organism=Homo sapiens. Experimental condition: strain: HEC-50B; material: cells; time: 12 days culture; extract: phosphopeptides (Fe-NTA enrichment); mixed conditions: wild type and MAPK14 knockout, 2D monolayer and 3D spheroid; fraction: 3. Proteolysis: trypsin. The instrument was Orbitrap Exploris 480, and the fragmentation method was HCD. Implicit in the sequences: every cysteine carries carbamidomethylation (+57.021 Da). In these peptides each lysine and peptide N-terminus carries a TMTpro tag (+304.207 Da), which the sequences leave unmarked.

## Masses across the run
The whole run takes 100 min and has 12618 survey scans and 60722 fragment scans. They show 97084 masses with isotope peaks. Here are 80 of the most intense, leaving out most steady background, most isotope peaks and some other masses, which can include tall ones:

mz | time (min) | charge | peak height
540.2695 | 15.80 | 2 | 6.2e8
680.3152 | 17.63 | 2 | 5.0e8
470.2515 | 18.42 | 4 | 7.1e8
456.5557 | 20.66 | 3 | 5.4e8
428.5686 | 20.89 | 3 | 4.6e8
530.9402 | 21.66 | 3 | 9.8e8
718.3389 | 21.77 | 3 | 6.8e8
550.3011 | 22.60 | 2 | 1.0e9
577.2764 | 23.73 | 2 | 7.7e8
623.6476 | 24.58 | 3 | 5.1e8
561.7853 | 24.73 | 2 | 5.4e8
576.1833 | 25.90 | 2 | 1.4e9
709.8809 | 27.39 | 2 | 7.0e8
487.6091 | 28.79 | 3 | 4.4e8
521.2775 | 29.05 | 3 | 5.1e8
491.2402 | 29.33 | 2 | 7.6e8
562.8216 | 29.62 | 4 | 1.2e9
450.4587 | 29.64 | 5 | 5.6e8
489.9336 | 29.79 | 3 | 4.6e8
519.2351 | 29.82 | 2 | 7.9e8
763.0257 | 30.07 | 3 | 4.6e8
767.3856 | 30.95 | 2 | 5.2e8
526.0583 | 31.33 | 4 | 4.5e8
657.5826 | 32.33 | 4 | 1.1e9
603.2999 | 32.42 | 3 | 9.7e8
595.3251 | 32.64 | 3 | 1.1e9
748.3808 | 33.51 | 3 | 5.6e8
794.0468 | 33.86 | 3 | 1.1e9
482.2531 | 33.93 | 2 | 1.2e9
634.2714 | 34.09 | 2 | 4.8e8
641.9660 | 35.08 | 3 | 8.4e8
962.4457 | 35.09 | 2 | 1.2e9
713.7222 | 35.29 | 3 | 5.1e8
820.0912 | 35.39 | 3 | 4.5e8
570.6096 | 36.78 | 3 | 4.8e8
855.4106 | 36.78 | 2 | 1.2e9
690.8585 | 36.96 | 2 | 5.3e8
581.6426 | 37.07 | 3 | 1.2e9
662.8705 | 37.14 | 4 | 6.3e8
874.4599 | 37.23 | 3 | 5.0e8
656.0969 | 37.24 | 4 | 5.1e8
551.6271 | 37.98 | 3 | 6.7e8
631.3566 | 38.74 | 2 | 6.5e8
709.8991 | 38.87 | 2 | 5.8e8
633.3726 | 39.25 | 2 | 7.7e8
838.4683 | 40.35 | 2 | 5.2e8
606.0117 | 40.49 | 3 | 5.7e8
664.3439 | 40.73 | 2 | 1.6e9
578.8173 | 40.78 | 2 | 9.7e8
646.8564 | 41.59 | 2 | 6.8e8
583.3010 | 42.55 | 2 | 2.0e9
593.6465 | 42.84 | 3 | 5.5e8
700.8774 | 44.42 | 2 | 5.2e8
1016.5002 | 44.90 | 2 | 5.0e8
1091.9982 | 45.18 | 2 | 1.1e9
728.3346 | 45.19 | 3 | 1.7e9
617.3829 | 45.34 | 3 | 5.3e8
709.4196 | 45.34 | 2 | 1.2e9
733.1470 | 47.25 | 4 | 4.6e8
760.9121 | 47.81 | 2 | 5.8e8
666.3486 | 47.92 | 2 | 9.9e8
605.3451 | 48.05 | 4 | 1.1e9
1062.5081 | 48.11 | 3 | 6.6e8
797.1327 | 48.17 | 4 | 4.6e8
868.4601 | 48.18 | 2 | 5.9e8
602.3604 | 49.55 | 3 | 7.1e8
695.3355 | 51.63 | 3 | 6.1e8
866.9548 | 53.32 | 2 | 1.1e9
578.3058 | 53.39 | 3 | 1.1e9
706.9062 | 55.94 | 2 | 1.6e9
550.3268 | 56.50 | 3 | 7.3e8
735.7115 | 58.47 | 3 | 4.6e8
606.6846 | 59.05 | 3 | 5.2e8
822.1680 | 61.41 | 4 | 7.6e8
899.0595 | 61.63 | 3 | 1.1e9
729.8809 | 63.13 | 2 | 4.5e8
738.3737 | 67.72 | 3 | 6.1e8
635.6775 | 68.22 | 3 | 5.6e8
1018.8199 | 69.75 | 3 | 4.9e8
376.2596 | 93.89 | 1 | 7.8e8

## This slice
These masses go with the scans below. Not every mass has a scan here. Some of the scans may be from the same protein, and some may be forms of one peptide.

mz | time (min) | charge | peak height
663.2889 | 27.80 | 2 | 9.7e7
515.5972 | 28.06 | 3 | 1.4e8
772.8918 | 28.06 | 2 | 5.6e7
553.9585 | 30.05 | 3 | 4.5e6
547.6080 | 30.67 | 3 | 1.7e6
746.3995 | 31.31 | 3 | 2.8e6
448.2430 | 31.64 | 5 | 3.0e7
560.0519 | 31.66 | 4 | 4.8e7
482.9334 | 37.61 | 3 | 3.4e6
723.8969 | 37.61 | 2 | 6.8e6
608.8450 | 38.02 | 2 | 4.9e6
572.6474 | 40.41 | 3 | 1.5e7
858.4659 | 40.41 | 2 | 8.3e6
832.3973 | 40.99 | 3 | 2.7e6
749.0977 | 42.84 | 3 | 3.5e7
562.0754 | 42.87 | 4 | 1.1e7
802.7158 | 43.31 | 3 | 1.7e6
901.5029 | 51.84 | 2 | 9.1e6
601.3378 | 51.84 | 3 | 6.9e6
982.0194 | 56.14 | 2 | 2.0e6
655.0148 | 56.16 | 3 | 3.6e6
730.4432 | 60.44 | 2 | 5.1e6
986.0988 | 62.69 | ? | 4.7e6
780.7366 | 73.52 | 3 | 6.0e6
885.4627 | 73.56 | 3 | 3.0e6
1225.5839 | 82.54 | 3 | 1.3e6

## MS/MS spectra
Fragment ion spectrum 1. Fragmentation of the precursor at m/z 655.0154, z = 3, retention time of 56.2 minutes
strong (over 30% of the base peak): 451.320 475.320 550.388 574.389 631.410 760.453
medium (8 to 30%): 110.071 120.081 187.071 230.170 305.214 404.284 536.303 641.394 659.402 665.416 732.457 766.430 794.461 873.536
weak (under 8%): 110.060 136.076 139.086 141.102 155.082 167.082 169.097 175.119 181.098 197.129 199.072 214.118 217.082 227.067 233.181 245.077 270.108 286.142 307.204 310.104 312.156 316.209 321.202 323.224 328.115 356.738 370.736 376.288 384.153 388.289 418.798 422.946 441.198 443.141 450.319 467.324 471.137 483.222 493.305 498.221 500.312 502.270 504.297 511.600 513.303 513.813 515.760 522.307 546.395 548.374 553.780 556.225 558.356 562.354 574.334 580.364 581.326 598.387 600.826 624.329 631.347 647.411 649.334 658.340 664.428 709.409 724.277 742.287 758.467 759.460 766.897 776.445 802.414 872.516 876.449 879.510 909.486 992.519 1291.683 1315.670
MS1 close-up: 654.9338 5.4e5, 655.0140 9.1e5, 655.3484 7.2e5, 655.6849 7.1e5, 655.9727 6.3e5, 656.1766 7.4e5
Assignments:
187.071 → int(GE)
217.082 → int(DE-CO)
227.067 → int(DE-H2O)
245.077 → int(DE)
286.142 → int(VGE)
305.214 → cleaved tag
376.288 → a1
404.284 → b1
451.320 → y1
475.320 → b2
546.395 → a3
550.388 → y2
574.389 → b3
631.410 → b4
647.411 → y3-H2O
649.334 → p-NH3^3
665.416 → y3
732.457 → a5
760.453 → b5
776.445 → y4-H2O
794.461 → y4
873.536 → b6
909.486 → y5
992.519 → y6-H3PO4
1315.670 → b10-H3PO4
Top candidate: VAVGELT[Phospho]DEDVK
Confidence: 0.99
From: DNA replication licensing factor MCM2 (MCM2, P49736)

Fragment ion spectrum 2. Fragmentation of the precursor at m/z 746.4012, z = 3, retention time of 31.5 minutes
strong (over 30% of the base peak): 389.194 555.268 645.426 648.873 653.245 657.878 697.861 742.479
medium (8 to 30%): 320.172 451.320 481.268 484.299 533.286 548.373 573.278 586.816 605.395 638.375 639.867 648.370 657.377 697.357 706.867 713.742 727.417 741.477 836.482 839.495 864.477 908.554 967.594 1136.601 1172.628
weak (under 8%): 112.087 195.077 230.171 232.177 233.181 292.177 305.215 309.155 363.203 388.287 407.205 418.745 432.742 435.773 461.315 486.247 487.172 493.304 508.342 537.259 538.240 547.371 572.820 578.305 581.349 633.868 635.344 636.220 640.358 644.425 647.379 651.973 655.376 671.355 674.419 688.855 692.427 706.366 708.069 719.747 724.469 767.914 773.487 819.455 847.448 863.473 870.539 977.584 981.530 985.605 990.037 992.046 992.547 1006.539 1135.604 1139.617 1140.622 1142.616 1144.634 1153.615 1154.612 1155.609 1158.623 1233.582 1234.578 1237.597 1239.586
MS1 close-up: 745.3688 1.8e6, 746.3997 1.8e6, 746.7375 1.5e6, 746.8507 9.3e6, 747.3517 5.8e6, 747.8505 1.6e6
Assignments:
112.087 → imm. R-NH3
305.215 → cleaved tag
309.155 → int(PPN)
432.742 → b4^2
435.773 → y6-H3PO4^2
451.320 → y1
461.315 → b1
481.268 → b5^2
484.299 → y7-H3PO4^2
508.342 → y2
533.286 → y7^2
578.305 → b7-NH3^2
581.349 → b2-NH3
586.816 → b7^2
605.395 → y3
635.344 → b8^2
638.375 → y10-H3PO4^2
674.419 → y4-H3PO4
713.742 → p-H3PO4^3
727.417 → b3
767.914 → b11-H3PO4^2
773.487 → y5-H3PO4
836.482 → a4
847.448 → b4-NH3
864.477 → b4
870.539 → y6-H3PO4
967.594 → y7-H3PO4
1144.634 → a7
1154.612 → b7-H2O
1155.609 → b7-NH3
1172.628 → b7
Top candidate: RHEHPPNPPVS[Phospho]PGK
Confidence: 0.99
From: Activating transcription factor 7-interacting protein 1 (ATF7IP, Q6VMQ6)

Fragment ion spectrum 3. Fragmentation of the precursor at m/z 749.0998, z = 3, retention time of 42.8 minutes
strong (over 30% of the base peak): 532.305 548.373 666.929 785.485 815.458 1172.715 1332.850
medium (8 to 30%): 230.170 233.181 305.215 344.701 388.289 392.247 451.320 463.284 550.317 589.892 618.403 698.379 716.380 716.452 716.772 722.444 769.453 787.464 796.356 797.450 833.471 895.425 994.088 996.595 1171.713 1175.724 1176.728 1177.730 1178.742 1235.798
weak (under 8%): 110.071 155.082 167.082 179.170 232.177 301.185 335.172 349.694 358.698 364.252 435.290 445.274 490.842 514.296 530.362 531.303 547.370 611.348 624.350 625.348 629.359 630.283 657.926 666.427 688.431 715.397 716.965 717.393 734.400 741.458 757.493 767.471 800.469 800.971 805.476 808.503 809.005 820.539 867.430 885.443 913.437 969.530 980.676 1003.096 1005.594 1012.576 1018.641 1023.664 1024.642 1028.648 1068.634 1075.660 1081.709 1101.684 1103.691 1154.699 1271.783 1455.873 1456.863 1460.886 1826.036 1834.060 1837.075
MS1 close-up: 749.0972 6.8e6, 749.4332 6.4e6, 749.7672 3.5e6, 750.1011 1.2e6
Assignments:
155.082 → int(PG)
305.215 → cleaved tag
364.252 → a1
392.247 → b1
435.290 → a2
445.274 → b2-H2O
451.320 → y1
463.284 → b2
490.842 → y3^2
530.362 → y2-H2O
532.305 → b3-H3PO4
548.373 → y2
589.892 → y5^2
618.403 → y6^2
629.359 → b4-H3PO4
630.283 → b3
657.926 → y7-H2O^2
666.929 → y7^2
688.431 → int(GPTK)
785.485 → int(PGPTK)
796.356 → b5-H2O
800.469 → b11-H3PO4^2
800.971 → b11-H3PO4^2 iso1
808.503 → y10^2
809.005 → y10^2 iso1
815.458 → b6-H3PO4
885.443 → a6
895.425 → b6-H2O
913.437 → b6
969.530 → b8-H3PO4
980.676 → y3
1235.798 → y6
1332.850 → y7
Top candidate: SAS[Phospho]PSVPGPTKPK
Confidence: 0.99
From: Histone-lysine N-methyltransferase 2A (KMT2A, Q03164)

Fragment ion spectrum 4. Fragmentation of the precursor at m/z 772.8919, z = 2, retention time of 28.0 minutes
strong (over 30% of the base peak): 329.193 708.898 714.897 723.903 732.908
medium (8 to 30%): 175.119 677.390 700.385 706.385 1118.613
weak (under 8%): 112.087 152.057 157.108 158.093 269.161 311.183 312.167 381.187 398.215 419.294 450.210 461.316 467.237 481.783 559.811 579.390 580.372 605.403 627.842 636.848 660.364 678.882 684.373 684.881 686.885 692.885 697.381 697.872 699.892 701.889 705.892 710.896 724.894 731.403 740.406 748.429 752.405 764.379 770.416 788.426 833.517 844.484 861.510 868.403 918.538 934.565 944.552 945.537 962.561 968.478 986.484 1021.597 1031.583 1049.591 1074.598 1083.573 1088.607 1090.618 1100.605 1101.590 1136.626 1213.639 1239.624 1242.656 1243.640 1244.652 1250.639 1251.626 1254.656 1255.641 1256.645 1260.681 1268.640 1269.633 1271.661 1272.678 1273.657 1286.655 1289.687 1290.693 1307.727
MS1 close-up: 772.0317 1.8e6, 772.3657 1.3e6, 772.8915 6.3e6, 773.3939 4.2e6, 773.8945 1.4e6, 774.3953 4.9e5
Assignments:
112.087 → imm. R-NH3
157.108 → y1-H2O
158.093 → y1-NH3
175.119 → y1
311.183 → y3-H2O
312.167 → y3-NH3
329.193 → y3
398.215 → y4-H3PO4
461.316 → b1
481.783 → b6^2
559.811 → b8-H3PO4^2
636.848 → b10-H3PO4^2
660.364 → b3-NH3
677.390 → b3
723.903 → p-H3PO4^2
731.403 → b4-NH3
748.429 → b4
764.379 → p-NH3^2
770.416 → y8-H3PO4
833.517 → a5
844.484 → b5-NH3
861.510 → b5
934.565 → a6
944.552 → b6-H2O
945.537 → b6-NH3
962.561 → b6
986.484 → y10-H3PO4
1021.597 → a7
1031.583 → b7-H2O
1049.591 → b7
1118.613 → b8-H3PO4
1272.678 → b10-H3PO4
Top candidate: RTDALTSS[Phospho]PGR
Confidence: 0.99
From: DNA replication licensing factor MCM2 (MCM2, P49736)

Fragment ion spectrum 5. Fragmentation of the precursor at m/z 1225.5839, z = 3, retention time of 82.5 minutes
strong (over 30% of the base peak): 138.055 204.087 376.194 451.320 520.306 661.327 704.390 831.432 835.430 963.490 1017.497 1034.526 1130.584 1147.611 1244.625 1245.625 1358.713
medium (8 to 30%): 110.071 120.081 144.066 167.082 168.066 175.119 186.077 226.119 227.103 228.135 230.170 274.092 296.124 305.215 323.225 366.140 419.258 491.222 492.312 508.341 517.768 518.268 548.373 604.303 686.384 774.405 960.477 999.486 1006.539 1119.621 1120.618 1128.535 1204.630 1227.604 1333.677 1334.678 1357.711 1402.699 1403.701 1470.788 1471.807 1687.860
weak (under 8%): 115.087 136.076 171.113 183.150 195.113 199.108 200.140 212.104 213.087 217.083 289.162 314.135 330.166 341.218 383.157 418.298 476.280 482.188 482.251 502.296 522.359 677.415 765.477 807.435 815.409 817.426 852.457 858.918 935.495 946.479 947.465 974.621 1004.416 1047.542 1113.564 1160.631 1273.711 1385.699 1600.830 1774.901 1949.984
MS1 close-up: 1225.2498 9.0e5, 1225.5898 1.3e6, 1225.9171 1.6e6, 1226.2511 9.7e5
Assignments:
171.113 → int(LG)
175.119 → y1
199.108 → int(TP)
200.140 → int(LN-CO)
217.083 → int(ES)
227.103 → int(PE)
228.135 → int(LN)
289.162 → y2
296.124 → int(PES-H2O)
305.215 → cleaved tag
314.135 → int(PES)
330.166 → int(SEL)
341.218 → int(LLN)
376.194 → y3
419.258 → b1
491.222 → y4
492.312 → a2
502.296 → b2-H2O
520.306 → b2
604.303 → y5
661.327 → y6
686.384 → b4-H2O
704.390 → b4
774.405 → y7
807.435 → a5
817.426 → b5-H2O
831.432 → y8
835.430 → b5
935.495 → a6
960.477 → y9
963.490 → b6
999.486 → y10-H2O
1006.539 → a7
1017.497 → y10
1034.526 → b7
1113.564 → y11-NH3
1119.621 → a8
1120.618 → a8 iso1
1130.584 → y11
1147.611 → b8
1204.630 → b9
1227.604 → y12-NH3
1244.625 → y12
1245.625 → y12 iso1
1333.677 → b10
1334.678 → b10 iso1
1357.711 → y13
1358.713 → y13 iso1
1402.699 → b11-H3PO4
1403.701 → b11-H3PO4 iso1
1470.788 → y14
Top candidate: NTPSMQALGES[Phospho]PESSSSELLNLGEGLGLDSNR picked at isotope +1
Confidence: 0.55
Runners-up: NTPSMQALGESPES[Phospho]SSSELLNLGEGLGLDSNR picked at isotope +1 (0.10); NTPSMQALGESPESS[Phospho]SSELLNLGEGLGLDSNR picked at isotope +1 (0.10); NTPSMQALGESPESSS[Phospho]SELLNLGEGLGLDSNR picked at isotope +1 (0.10)
The peaks do not settle the modification site.
From: Histone-lysine N-methyltransferase 2A (KMT2A, Q03164)

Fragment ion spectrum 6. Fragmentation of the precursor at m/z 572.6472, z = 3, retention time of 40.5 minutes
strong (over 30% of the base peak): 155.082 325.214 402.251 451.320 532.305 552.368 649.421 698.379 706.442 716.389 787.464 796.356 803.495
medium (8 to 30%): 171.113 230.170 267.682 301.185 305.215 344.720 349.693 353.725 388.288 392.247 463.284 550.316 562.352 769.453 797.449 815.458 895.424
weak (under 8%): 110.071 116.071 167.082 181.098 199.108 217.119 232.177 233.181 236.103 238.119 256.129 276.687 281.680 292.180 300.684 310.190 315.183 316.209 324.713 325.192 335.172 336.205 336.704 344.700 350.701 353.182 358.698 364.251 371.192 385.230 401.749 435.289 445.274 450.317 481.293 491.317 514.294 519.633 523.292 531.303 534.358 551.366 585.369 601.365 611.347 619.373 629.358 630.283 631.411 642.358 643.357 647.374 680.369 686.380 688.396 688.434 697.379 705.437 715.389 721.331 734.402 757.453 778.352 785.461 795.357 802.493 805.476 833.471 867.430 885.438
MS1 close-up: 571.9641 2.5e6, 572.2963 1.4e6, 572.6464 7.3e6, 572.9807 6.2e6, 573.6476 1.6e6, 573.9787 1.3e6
Compared with scan 3, the neutral mass is about 529.36 Da lighter. Recurring here: scan 3's b1, b2, b3 and y1. Shifted by that mass, divided by the ion's charge: scan 3's y5^2 to 325.214 (y3^2 here), y6 to 706.442 (y4 here), y6^2 to 353.725 (y4^2 here), y7 to 803.495 (y5 here), y7^2 to 402.251 (y5^2 here).
Assignments:
155.082 → int(PG)
171.113 → int(PT-CO)
181.098 → int(PT-H2O)
199.108 → int(PT)
238.119 → int(GPT-H2O)
256.129 → int(GPT)
267.682 → y2-H2O^2
276.687 → y2^2
305.215 → cleaved tag
316.209 → y3-H2O^2
325.214 → y3^2
344.720 → y4-H2O^2
353.182 → int(PGPT)
353.725 → y4^2
364.251 → a1
392.247 → b1
402.251 → y5^2
435.289 → a2
445.274 → b2-H2O
451.320 → y1
463.284 → b2
532.305 → b3-H3PO4
534.358 → y2-H2O
552.368 → y2
629.358 → b4-H3PO4
630.283 → b3
631.411 → y3-H2O
649.421 → y3
688.434 → y4-H2O
706.442 → y4
716.389 → b5-H3PO4
796.356 → b5-H2O
803.495 → y5
815.458 → b6-H3PO4
895.424 → b6-H2O
Top candidate: SAS[Phospho]PSVPGPTK
Confidence: 0.99
From: Histone-lysine N-methyltransferase 2A (KMT2A, Q03164)

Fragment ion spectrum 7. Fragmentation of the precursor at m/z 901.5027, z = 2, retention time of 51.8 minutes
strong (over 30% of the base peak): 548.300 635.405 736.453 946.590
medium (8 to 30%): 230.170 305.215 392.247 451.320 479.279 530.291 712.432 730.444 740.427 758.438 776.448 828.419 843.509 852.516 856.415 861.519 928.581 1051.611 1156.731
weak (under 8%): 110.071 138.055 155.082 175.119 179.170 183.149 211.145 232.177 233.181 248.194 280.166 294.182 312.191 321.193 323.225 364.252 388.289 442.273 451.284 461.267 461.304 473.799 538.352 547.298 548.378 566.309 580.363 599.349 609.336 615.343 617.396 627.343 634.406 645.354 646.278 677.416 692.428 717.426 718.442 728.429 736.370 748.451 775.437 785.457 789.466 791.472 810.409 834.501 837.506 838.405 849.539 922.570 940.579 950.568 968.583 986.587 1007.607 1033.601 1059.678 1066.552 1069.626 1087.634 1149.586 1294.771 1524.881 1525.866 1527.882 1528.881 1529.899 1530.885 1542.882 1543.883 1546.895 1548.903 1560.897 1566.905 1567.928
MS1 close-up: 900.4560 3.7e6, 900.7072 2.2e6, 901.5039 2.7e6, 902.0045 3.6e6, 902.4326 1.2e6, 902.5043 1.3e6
Assignments:
183.149 → int(PI-CO)
211.145 → int(PI)
294.182 → int(PLT-H2O)
305.215 → cleaved tag
312.191 → int(PLT)
364.252 → a1
392.247 → b1
451.284 → a2
451.320 → y1
461.267 → b2-H2O
473.799 → y6^2
479.279 → b2
538.352 → y2
548.300 → b3-H3PO4
617.396 → y3-H2O
635.405 → y3
645.354 → b4-H3PO4
646.278 → b3
718.442 → y4-H2O
736.453 → y4
758.438 → b5-H3PO4
828.419 → a5
838.405 → b5-H2O
849.539 → y5
852.516 → p-H3PO4^2
856.415 → b5
928.581 → y6-H2O
946.590 → y6
968.583 → b7-H3PO4
1059.678 → y7
1066.552 → b7
1069.626 → b8-H3PO4
1149.586 → b8-H2O
1156.731 → y8
Top candidate: SSS[Phospho]PIPLTPSK
Confidence: 0.99
From: MSL complex subunit 3 (MSL3, Q8N5Y2)

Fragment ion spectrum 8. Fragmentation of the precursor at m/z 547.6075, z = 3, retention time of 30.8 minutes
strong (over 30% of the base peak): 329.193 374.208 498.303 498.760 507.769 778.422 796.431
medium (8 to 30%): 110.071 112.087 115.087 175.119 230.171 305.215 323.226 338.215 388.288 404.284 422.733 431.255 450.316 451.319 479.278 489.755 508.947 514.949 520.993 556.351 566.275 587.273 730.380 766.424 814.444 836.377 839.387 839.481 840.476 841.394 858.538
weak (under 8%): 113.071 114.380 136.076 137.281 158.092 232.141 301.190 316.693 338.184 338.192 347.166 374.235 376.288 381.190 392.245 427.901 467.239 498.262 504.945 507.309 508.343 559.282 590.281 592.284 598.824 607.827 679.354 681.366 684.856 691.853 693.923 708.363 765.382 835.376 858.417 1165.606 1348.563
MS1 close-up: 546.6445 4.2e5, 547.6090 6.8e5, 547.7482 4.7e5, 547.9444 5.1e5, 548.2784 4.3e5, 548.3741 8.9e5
Assignments:
112.087 → imm. R-NH3
158.092 → y1-NH3
175.119 → y1
232.141 → y2
305.215 → cleaved tag
316.693 → b3^2
329.193 → y3
374.208 → b4^2
422.733 → b5^2
479.278 → b6^2
514.949 → p-H3PO4^3
607.827 → b9-H3PO4^2
684.856 → b11-H3PO4^2
730.380 → b4-NH3
796.431 → y8-H3PO4
Top candidate: RGNDPLTSS[Phospho]PGR
Confidence: 0.75
Runners-up: RGNDPLTS[Phospho]SPGR (0.15); RGNDPLT[Phospho]SSPGR (0.05)
The peaks do not settle the modification site.
From: DNA replication licensing factor MCM2 (MCM2, P49736)

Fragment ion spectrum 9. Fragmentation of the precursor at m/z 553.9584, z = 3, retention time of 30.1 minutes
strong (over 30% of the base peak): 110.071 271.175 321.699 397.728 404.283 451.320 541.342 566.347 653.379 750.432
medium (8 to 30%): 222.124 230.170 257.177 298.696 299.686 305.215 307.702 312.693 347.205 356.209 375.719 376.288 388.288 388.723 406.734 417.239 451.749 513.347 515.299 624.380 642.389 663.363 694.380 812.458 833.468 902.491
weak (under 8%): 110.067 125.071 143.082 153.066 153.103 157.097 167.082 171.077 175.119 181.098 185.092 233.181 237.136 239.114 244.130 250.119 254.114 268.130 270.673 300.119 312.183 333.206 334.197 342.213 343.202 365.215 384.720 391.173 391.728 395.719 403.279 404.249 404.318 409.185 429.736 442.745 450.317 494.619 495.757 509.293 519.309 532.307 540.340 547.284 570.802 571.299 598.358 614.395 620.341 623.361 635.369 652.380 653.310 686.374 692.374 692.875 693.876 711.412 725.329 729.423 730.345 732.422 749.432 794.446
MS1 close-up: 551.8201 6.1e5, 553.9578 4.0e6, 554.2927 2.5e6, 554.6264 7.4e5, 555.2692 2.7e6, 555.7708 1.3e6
Assignments:
110.071 → imm. H
157.097 → int(PS-CO)
167.082 → int(PS-H2O)
185.092 → int(PS)
239.114 → int(HT)
271.175 → b2^2
300.119 → int(PSD)
305.215 → cleaved tag
312.693 → b3-H2O^2
321.699 → b3^2
356.209 → b4-H2O^2
365.215 → b4^2
375.719 → y4^2
376.288 → a1
404.283 → b1
406.734 → b5-H3PO4^2
417.239 → y5-H3PO4^2
451.320 → y1
513.347 → a2
541.342 → b2
566.347 → y2
614.395 → a3
624.380 → b3-H2O
635.369 → y3-H2O
642.389 → b3
653.379 → y3
711.412 → b4-H2O
729.423 → b4
732.422 → y4-H2O
750.432 → y4
812.458 → b5-H3PO4
833.468 → y5-H3PO4
Top candidate: VHTST[Phospho]PSDK
Confidence: 0.98
From: Histone-lysine N-methyltransferase 2A (KMT2A, Q03164)

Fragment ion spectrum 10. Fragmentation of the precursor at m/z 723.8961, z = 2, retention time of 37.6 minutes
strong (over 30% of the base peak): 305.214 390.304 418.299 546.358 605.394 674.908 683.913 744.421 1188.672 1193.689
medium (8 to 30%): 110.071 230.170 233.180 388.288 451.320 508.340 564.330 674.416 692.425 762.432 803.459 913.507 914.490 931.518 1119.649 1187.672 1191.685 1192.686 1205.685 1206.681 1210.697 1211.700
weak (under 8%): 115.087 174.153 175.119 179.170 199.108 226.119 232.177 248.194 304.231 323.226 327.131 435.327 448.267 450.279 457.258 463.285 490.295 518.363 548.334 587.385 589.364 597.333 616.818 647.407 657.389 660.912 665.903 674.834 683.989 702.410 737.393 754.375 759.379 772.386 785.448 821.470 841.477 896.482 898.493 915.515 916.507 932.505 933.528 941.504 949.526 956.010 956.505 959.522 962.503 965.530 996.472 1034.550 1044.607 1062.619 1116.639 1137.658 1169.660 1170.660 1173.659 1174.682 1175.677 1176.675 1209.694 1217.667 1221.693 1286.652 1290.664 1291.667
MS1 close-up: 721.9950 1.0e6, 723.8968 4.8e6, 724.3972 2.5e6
Assignments:
305.214 → cleaved tag
390.304 → a1
418.299 → b1
451.320 → y1
508.340 → y2
518.363 → a2
546.358 → b2
587.385 → y3-H2O
605.394 → y3
647.407 → a3
657.389 → b3-H2O
674.416 → y4-H3PO4
674.908 → p-H3PO4^2
744.421 → b4-H3PO4
754.375 → y4-H2O
772.386 → y4
803.459 → y5-H3PO4
841.477 → b5-H3PO4
898.493 → b6-H3PO4
931.518 → y6-H3PO4
996.472 → b6
Top candidate: IQES[Phospho]PGK
Confidence: 0.99
From: DNA replication licensing factor MCM2 (MCM2, P49736)

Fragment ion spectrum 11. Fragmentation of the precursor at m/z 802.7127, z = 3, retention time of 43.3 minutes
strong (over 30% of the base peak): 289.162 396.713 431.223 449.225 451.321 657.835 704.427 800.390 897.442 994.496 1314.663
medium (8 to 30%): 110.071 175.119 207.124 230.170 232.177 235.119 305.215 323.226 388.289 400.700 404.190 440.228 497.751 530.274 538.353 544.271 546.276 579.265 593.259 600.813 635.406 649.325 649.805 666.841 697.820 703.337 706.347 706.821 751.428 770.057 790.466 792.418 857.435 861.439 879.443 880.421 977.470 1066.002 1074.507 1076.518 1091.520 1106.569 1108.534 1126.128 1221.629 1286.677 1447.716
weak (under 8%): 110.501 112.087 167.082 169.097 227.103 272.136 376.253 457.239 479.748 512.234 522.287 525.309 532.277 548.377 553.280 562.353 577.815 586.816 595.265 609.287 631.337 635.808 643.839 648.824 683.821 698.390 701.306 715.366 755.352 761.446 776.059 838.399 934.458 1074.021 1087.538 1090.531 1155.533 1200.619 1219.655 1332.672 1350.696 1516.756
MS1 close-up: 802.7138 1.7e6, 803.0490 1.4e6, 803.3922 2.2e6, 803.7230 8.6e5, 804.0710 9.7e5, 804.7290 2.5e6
Assignments:
112.087 → imm. R-NH3
175.119 → y1
227.103 → int(PE)
272.136 → y2-NH3
289.162 → y2
305.215 → cleaved tag
396.713 → b4^2
400.700 → y7^2
404.190 → y3
431.223 → b5-H3PO4^2
449.225 → y8^2
479.748 → b6-H3PO4^2
497.751 → y9^2
512.234 → int(PGIED)
544.271 → b7-H3PO4^2
593.259 → b7^2
600.813 → b8-H3PO4^2
609.287 → int(PPGIED)
649.805 → b8^2
657.835 → b9-H3PO4^2
697.820 → b9-H2O^2
703.337 → y6
706.821 → b9^2
755.352 → b10^2
770.057 → p-H3PO4^3
792.418 → b4
800.390 → y7
861.439 → b5-H3PO4
880.421 → y8-NH3
897.442 → y8
977.470 → y9-NH3
994.496 → y9
1087.538 → b7-H3PO4
1090.531 → y10-H2O
1091.520 → y10-NH3
1108.534 → y10
1200.619 → b8-H3PO4
1221.629 → y11
1314.663 → b9-H3PO4
1447.716 → y13
Top candidate: SREDS[Phospho]PELNPPPGIEDNR
Confidence: 0.99
From: Histone-lysine N-methyltransferase 2A (KMT2A, Q03164)

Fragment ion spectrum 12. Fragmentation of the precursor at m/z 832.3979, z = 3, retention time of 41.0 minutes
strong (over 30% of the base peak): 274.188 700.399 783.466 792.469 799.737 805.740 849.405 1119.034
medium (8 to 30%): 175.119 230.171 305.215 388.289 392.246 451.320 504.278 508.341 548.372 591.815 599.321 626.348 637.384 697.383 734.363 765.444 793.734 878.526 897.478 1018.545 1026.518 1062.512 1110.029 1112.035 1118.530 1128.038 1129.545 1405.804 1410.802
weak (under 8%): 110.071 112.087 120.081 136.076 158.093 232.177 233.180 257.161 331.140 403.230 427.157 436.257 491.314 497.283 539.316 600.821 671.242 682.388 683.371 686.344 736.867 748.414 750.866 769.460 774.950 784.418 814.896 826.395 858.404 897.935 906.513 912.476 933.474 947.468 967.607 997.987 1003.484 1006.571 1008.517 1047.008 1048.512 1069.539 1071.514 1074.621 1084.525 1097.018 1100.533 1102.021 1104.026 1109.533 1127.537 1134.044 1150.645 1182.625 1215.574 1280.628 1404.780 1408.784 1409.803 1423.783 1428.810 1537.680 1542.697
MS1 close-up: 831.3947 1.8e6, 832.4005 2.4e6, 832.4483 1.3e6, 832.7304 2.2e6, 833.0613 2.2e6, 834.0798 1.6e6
Assignments:
112.087 → imm. R-NH3
120.081 → imm. F
158.093 → y1-NH3
175.119 → y1
257.161 → y2-NH3
274.188 → y2
305.215 → cleaved tag
392.246 → b1
403.230 → y3
504.278 → y4
539.316 → b2
591.815 → y11-H3PO4^2
626.348 → b3
682.388 → y6-H2O
683.371 → y6-NH3
686.344 → b10^2
697.383 → b4
700.399 → y6
750.866 → b11^2
784.418 → b5
799.737 → p-H3PO4^3
814.896 → b13^2
826.395 → p-H2O^3
849.405 → b14-H3PO4^2
897.478 → y9-H3PO4
897.935 → b15-H3PO4^2
912.476 → b6
947.468 → b16-H3PO4^2
997.987 → b17-H3PO4^2
1003.484 → y19-H3PO4^2
1026.518 → y10-H3PO4
1062.512 → b18-H3PO4^2
1182.625 → y11-H3PO4
1215.574 → b9
Top candidate: SFSASQSTDREGAS[Phospho]PVTEVR
Confidence: 0.99
From: Zinc finger and BTB domain-containing protein 21 (ZBTB21, Q9ULJ3)

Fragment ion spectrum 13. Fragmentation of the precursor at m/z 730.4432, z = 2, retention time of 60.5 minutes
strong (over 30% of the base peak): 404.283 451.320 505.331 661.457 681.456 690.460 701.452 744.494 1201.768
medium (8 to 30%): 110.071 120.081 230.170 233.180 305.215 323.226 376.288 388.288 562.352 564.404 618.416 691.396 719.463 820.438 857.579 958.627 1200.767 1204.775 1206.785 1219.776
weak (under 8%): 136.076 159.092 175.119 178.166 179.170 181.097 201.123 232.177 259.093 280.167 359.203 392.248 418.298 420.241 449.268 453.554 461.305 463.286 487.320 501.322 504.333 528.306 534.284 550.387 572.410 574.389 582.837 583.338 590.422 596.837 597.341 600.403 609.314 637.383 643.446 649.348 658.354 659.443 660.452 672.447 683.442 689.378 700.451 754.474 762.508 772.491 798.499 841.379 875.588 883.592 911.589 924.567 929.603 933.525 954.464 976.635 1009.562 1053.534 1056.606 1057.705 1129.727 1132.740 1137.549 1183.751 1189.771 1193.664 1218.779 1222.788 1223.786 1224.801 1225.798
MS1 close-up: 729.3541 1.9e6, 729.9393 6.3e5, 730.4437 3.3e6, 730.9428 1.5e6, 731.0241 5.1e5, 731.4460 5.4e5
Assignments:
305.215 → cleaved tag
376.288 → a1
404.283 → b1
451.320 → y1
487.320 → b2-H2O
505.331 → b2
564.404 → y2
590.422 → a3
600.403 → b3-H2O
618.416 → b3
643.446 → y3-H2O
661.457 → y3
681.456 → p-H3PO4^2
701.452 → b4-H3PO4
744.494 → y4-H3PO4
798.499 → b5-H3PO4
857.579 → y5-H3PO4
911.589 → b6-H3PO4
958.627 → y6-H3PO4
1009.562 → b6
1056.606 → y6
Top candidate: VTLT[Phospho]PLK
Confidence: 0.99
From: Histone-lysine N-methyltransferase 2A (KMT2A, Q03164)

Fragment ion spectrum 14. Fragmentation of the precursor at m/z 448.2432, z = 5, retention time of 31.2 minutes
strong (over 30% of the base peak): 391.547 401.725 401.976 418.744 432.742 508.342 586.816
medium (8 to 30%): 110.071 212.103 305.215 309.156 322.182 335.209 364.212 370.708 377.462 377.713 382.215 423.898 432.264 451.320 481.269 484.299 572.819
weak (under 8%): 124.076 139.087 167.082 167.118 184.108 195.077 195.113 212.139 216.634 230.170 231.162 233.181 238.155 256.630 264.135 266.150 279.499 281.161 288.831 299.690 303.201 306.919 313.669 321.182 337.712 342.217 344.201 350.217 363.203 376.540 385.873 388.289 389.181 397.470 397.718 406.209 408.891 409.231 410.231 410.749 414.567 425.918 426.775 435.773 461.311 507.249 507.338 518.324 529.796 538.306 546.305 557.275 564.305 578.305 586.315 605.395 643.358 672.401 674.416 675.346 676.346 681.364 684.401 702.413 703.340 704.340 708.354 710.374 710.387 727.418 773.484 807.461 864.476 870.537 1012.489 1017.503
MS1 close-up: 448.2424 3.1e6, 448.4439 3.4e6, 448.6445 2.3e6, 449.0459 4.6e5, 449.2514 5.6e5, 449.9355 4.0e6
The same neutral mass as scan 2, in a different charge state and at about the same time. Shared peaks include that scan's b3, b4, b4^2, b5^2, b7^2, y1, y2 and y3.
Assignments:
110.071 → imm. H
167.118 → int(PP-CO)
184.108 → int(PN-CO)
195.113 → int(PP)
212.103 → int(PN)
231.162 → b1^2
288.831 → b4^3
299.690 → b2^2
303.201 → y3^2
305.215 → cleaved tag
309.156 → int(PPN)
321.182 → b5^3
337.712 → y4-H3PO4^2
364.212 → b3^2
391.547 → b7^3
406.209 → int(PPNP)
423.898 → b8^3
432.742 → b4^2
435.773 → y6-H3PO4^2
451.320 → y1
461.311 → b1
481.269 → b5^2
484.299 → y7-H3PO4^2
508.342 → y2
529.796 → b6^2
578.305 → b7-NH3^2
586.816 → b7^2
605.395 → y3
674.416 → y4-H3PO4
710.387 → b3-NH3
727.418 → b3
773.484 → y5-H3PO4
864.476 → b4
870.537 → y6-H3PO4
Top candidate: RHEHPPNPPVS[Phospho]PGK
Confidence: 0.99
From: Activating transcription factor 7-interacting protein 1 (ATF7IP, Q6VMQ6)

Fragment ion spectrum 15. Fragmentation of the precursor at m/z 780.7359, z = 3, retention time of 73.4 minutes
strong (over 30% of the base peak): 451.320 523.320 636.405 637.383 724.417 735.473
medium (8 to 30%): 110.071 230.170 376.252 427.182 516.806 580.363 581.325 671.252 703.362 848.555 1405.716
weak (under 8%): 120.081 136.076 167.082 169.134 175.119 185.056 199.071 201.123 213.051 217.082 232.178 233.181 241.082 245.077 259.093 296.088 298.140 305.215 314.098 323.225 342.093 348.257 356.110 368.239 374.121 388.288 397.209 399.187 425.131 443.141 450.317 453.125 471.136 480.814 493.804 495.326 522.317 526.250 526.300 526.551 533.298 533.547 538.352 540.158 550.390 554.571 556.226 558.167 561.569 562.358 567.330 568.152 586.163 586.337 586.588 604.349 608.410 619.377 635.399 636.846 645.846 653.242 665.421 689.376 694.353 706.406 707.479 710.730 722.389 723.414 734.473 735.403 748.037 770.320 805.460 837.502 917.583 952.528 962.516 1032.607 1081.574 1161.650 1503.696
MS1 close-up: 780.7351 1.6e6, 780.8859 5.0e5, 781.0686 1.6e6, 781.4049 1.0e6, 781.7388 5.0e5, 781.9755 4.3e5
Assignments:
120.081 → imm. F
201.123 → int(IS)
217.082 → int(DE-CO)
241.082 → int(EE-H2O)
245.077 → int(DE)
259.093 → int(EE)
305.215 → cleaved tag
348.257 → a1
356.110 → int(DEE-H2O)
374.121 → int(DEE)
376.252 → b1
451.320 → y1
495.326 → a2
523.320 → b2
562.358 → y2-H2O
580.363 → y2
608.410 → a3
619.377 → y3-H2O
636.405 → b3
637.383 → y3
706.406 → y4-H2O
707.479 → a4
724.417 → y4
735.473 → b4
837.502 → y5
848.555 → b5
917.583 → b6-H3PO4
952.528 → y6
1032.607 → b7-H3PO4
1081.574 → y7
1161.650 → b8-H3PO4
1405.716 → b10-H3PO4
1503.696 → b10
Top candidate: AFLVLS[Phospho]DEEDISGEK
Confidence: 0.99
From: Activating transcription factor 7-interacting protein 1 (ATF7IP, Q6VMQ6)

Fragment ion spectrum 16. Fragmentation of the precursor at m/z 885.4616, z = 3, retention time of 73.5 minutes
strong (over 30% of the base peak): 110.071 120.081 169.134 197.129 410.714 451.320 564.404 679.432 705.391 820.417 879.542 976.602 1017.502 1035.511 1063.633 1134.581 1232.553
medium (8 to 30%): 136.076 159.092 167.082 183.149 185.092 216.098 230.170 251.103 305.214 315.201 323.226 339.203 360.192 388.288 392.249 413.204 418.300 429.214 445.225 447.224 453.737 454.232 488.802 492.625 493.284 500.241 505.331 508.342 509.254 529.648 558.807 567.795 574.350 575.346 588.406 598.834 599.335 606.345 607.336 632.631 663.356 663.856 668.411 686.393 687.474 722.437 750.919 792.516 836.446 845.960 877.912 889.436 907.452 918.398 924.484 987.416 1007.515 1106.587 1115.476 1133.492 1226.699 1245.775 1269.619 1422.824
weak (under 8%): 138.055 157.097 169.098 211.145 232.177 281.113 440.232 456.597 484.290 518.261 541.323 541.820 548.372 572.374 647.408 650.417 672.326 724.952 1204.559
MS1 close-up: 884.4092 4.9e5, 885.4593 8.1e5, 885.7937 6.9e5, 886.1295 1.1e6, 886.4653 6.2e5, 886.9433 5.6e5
Assignments:
136.076 → imm. Y
157.097 → int(SP-CO)
167.082 → int(SP-H2O)
169.134 → int(VP-CO)
185.092 → int(SP)
197.129 → int(VP)
216.098 → int(SQ)
251.103 → int(YS)
305.214 → cleaved tag
360.192 → int(PVY)
392.249 → b1
413.204 → int(PSID)
447.224 → int(PVYS)
451.320 → y1
488.802 → y6^2
505.331 → b2
564.404 → y2
574.350 → b3-H3PO4
672.326 → b3
679.432 → y3
705.391 → b4-H3PO4
792.516 → y4
820.417 → b5-H3PO4
879.542 → y5
907.452 → b6-H3PO4
918.398 → b5
976.602 → y6
987.416 → b6-H2O
1035.511 → b7-H3PO4
1063.633 → y7
1115.476 → b7-H2O
1133.492 → b7
1134.581 → b8-H3PO4
1204.559 → a8
1226.699 → y8
1232.553 → b8
1422.824 → y10
Top candidate: SLS[Phospho]MDSQVPVYSPSIDLK
Confidence: 0.99
From: Zinc finger and BTB domain-containing protein 21 (ZBTB21, Q9ULJ3)

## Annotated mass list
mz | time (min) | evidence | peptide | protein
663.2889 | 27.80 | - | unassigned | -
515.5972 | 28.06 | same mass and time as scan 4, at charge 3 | RTDALTSS[Phospho]PGR | MCM2
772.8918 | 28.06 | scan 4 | RTDALTSS[Phospho]PGR | MCM2
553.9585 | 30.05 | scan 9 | VHTST[Phospho]PSDK | KMT2A
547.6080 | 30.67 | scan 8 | RGNDPLTSS[Phospho]PGR (site uncertain) | MCM2
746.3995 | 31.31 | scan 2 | RHEHPPNPPVS[Phospho]PGK | ATF7IP
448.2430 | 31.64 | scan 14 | RHEHPPNPPVS[Phospho]PGK | ATF7IP
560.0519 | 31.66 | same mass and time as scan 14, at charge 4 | RHEHPPNPPVS[Phospho]PGK | ATF7IP
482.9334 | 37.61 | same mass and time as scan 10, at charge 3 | IQES[Phospho]PGK | MCM2
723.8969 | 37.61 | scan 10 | IQES[Phospho]PGK | MCM2
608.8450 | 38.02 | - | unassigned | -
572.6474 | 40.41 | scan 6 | SAS[Phospho]PSVPGPTK | KMT2A
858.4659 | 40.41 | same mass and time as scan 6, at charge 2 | SAS[Phospho]PSVPGPTK | KMT2A
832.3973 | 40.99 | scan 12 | SFSASQSTDREGAS[Phospho]PVTEVR | ZBTB21
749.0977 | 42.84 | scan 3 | SAS[Phospho]PSVPGPTKPK | KMT2A
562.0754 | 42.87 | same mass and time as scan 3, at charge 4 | SAS[Phospho]PSVPGPTKPK | KMT2A
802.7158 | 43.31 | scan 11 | SREDS[Phospho]PELNPPPGIEDNR | KMT2A
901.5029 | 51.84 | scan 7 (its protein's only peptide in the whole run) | SSS[Phospho]PIPLTPSK | MSL3 (rests on one peptide)
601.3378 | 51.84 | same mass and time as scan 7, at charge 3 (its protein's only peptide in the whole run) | SSS[Phospho]PIPLTPSK | MSL3 (rests on one peptide)
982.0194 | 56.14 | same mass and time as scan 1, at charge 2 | VAVGELT[Phospho]DEDVK | MCM2
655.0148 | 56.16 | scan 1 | VAVGELT[Phospho]DEDVK | MCM2
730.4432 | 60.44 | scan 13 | VTLT[Phospho]PLK | KMT2A
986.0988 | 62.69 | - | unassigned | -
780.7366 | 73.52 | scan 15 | AFLVLS[Phospho]DEEDISGEK | ATF7IP
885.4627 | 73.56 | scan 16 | SLS[Phospho]MDSQVPVYSPSIDLK | ZBTB21
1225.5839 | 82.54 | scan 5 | NTPSMQALGES[Phospho]PESSSSELLNLGEGLGLDSNR picked at isotope +1 (site uncertain) | KMT2A

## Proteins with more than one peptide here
- Scans 1, 4, 8 and 10: 4 peptides of DNA replication licensing factor MCM2 (MCM2, P49736). These scans cover residues 19-30, 34-44, 378-384 and 451-462 of its 904 residues.
- Scans 2, 14 and 15: 2 peptides of Activating transcription factor 7-interacting protein 1 (ATF7IP, Q6VMQ6). These scans cover residues 491-505 and 663-676 of its 1270 residues.
- Scans 3, 5, 6, 9, 11 and 13: 6 peptides of Histone-lysine N-methyltransferase 2A (KMT2A, Q03164). These scans cover residues 1854-1871, 2522-2528, 2810-2818, 2856-2887 and 3525-3537 of its 3969 residues.
- Scans 12 and 16: 2 peptides of Zinc finger and BTB domain-containing protein 21 (ZBTB21, Q9ULJ3). These scans cover residues 343-360 and 409-428 of its 1066 residues.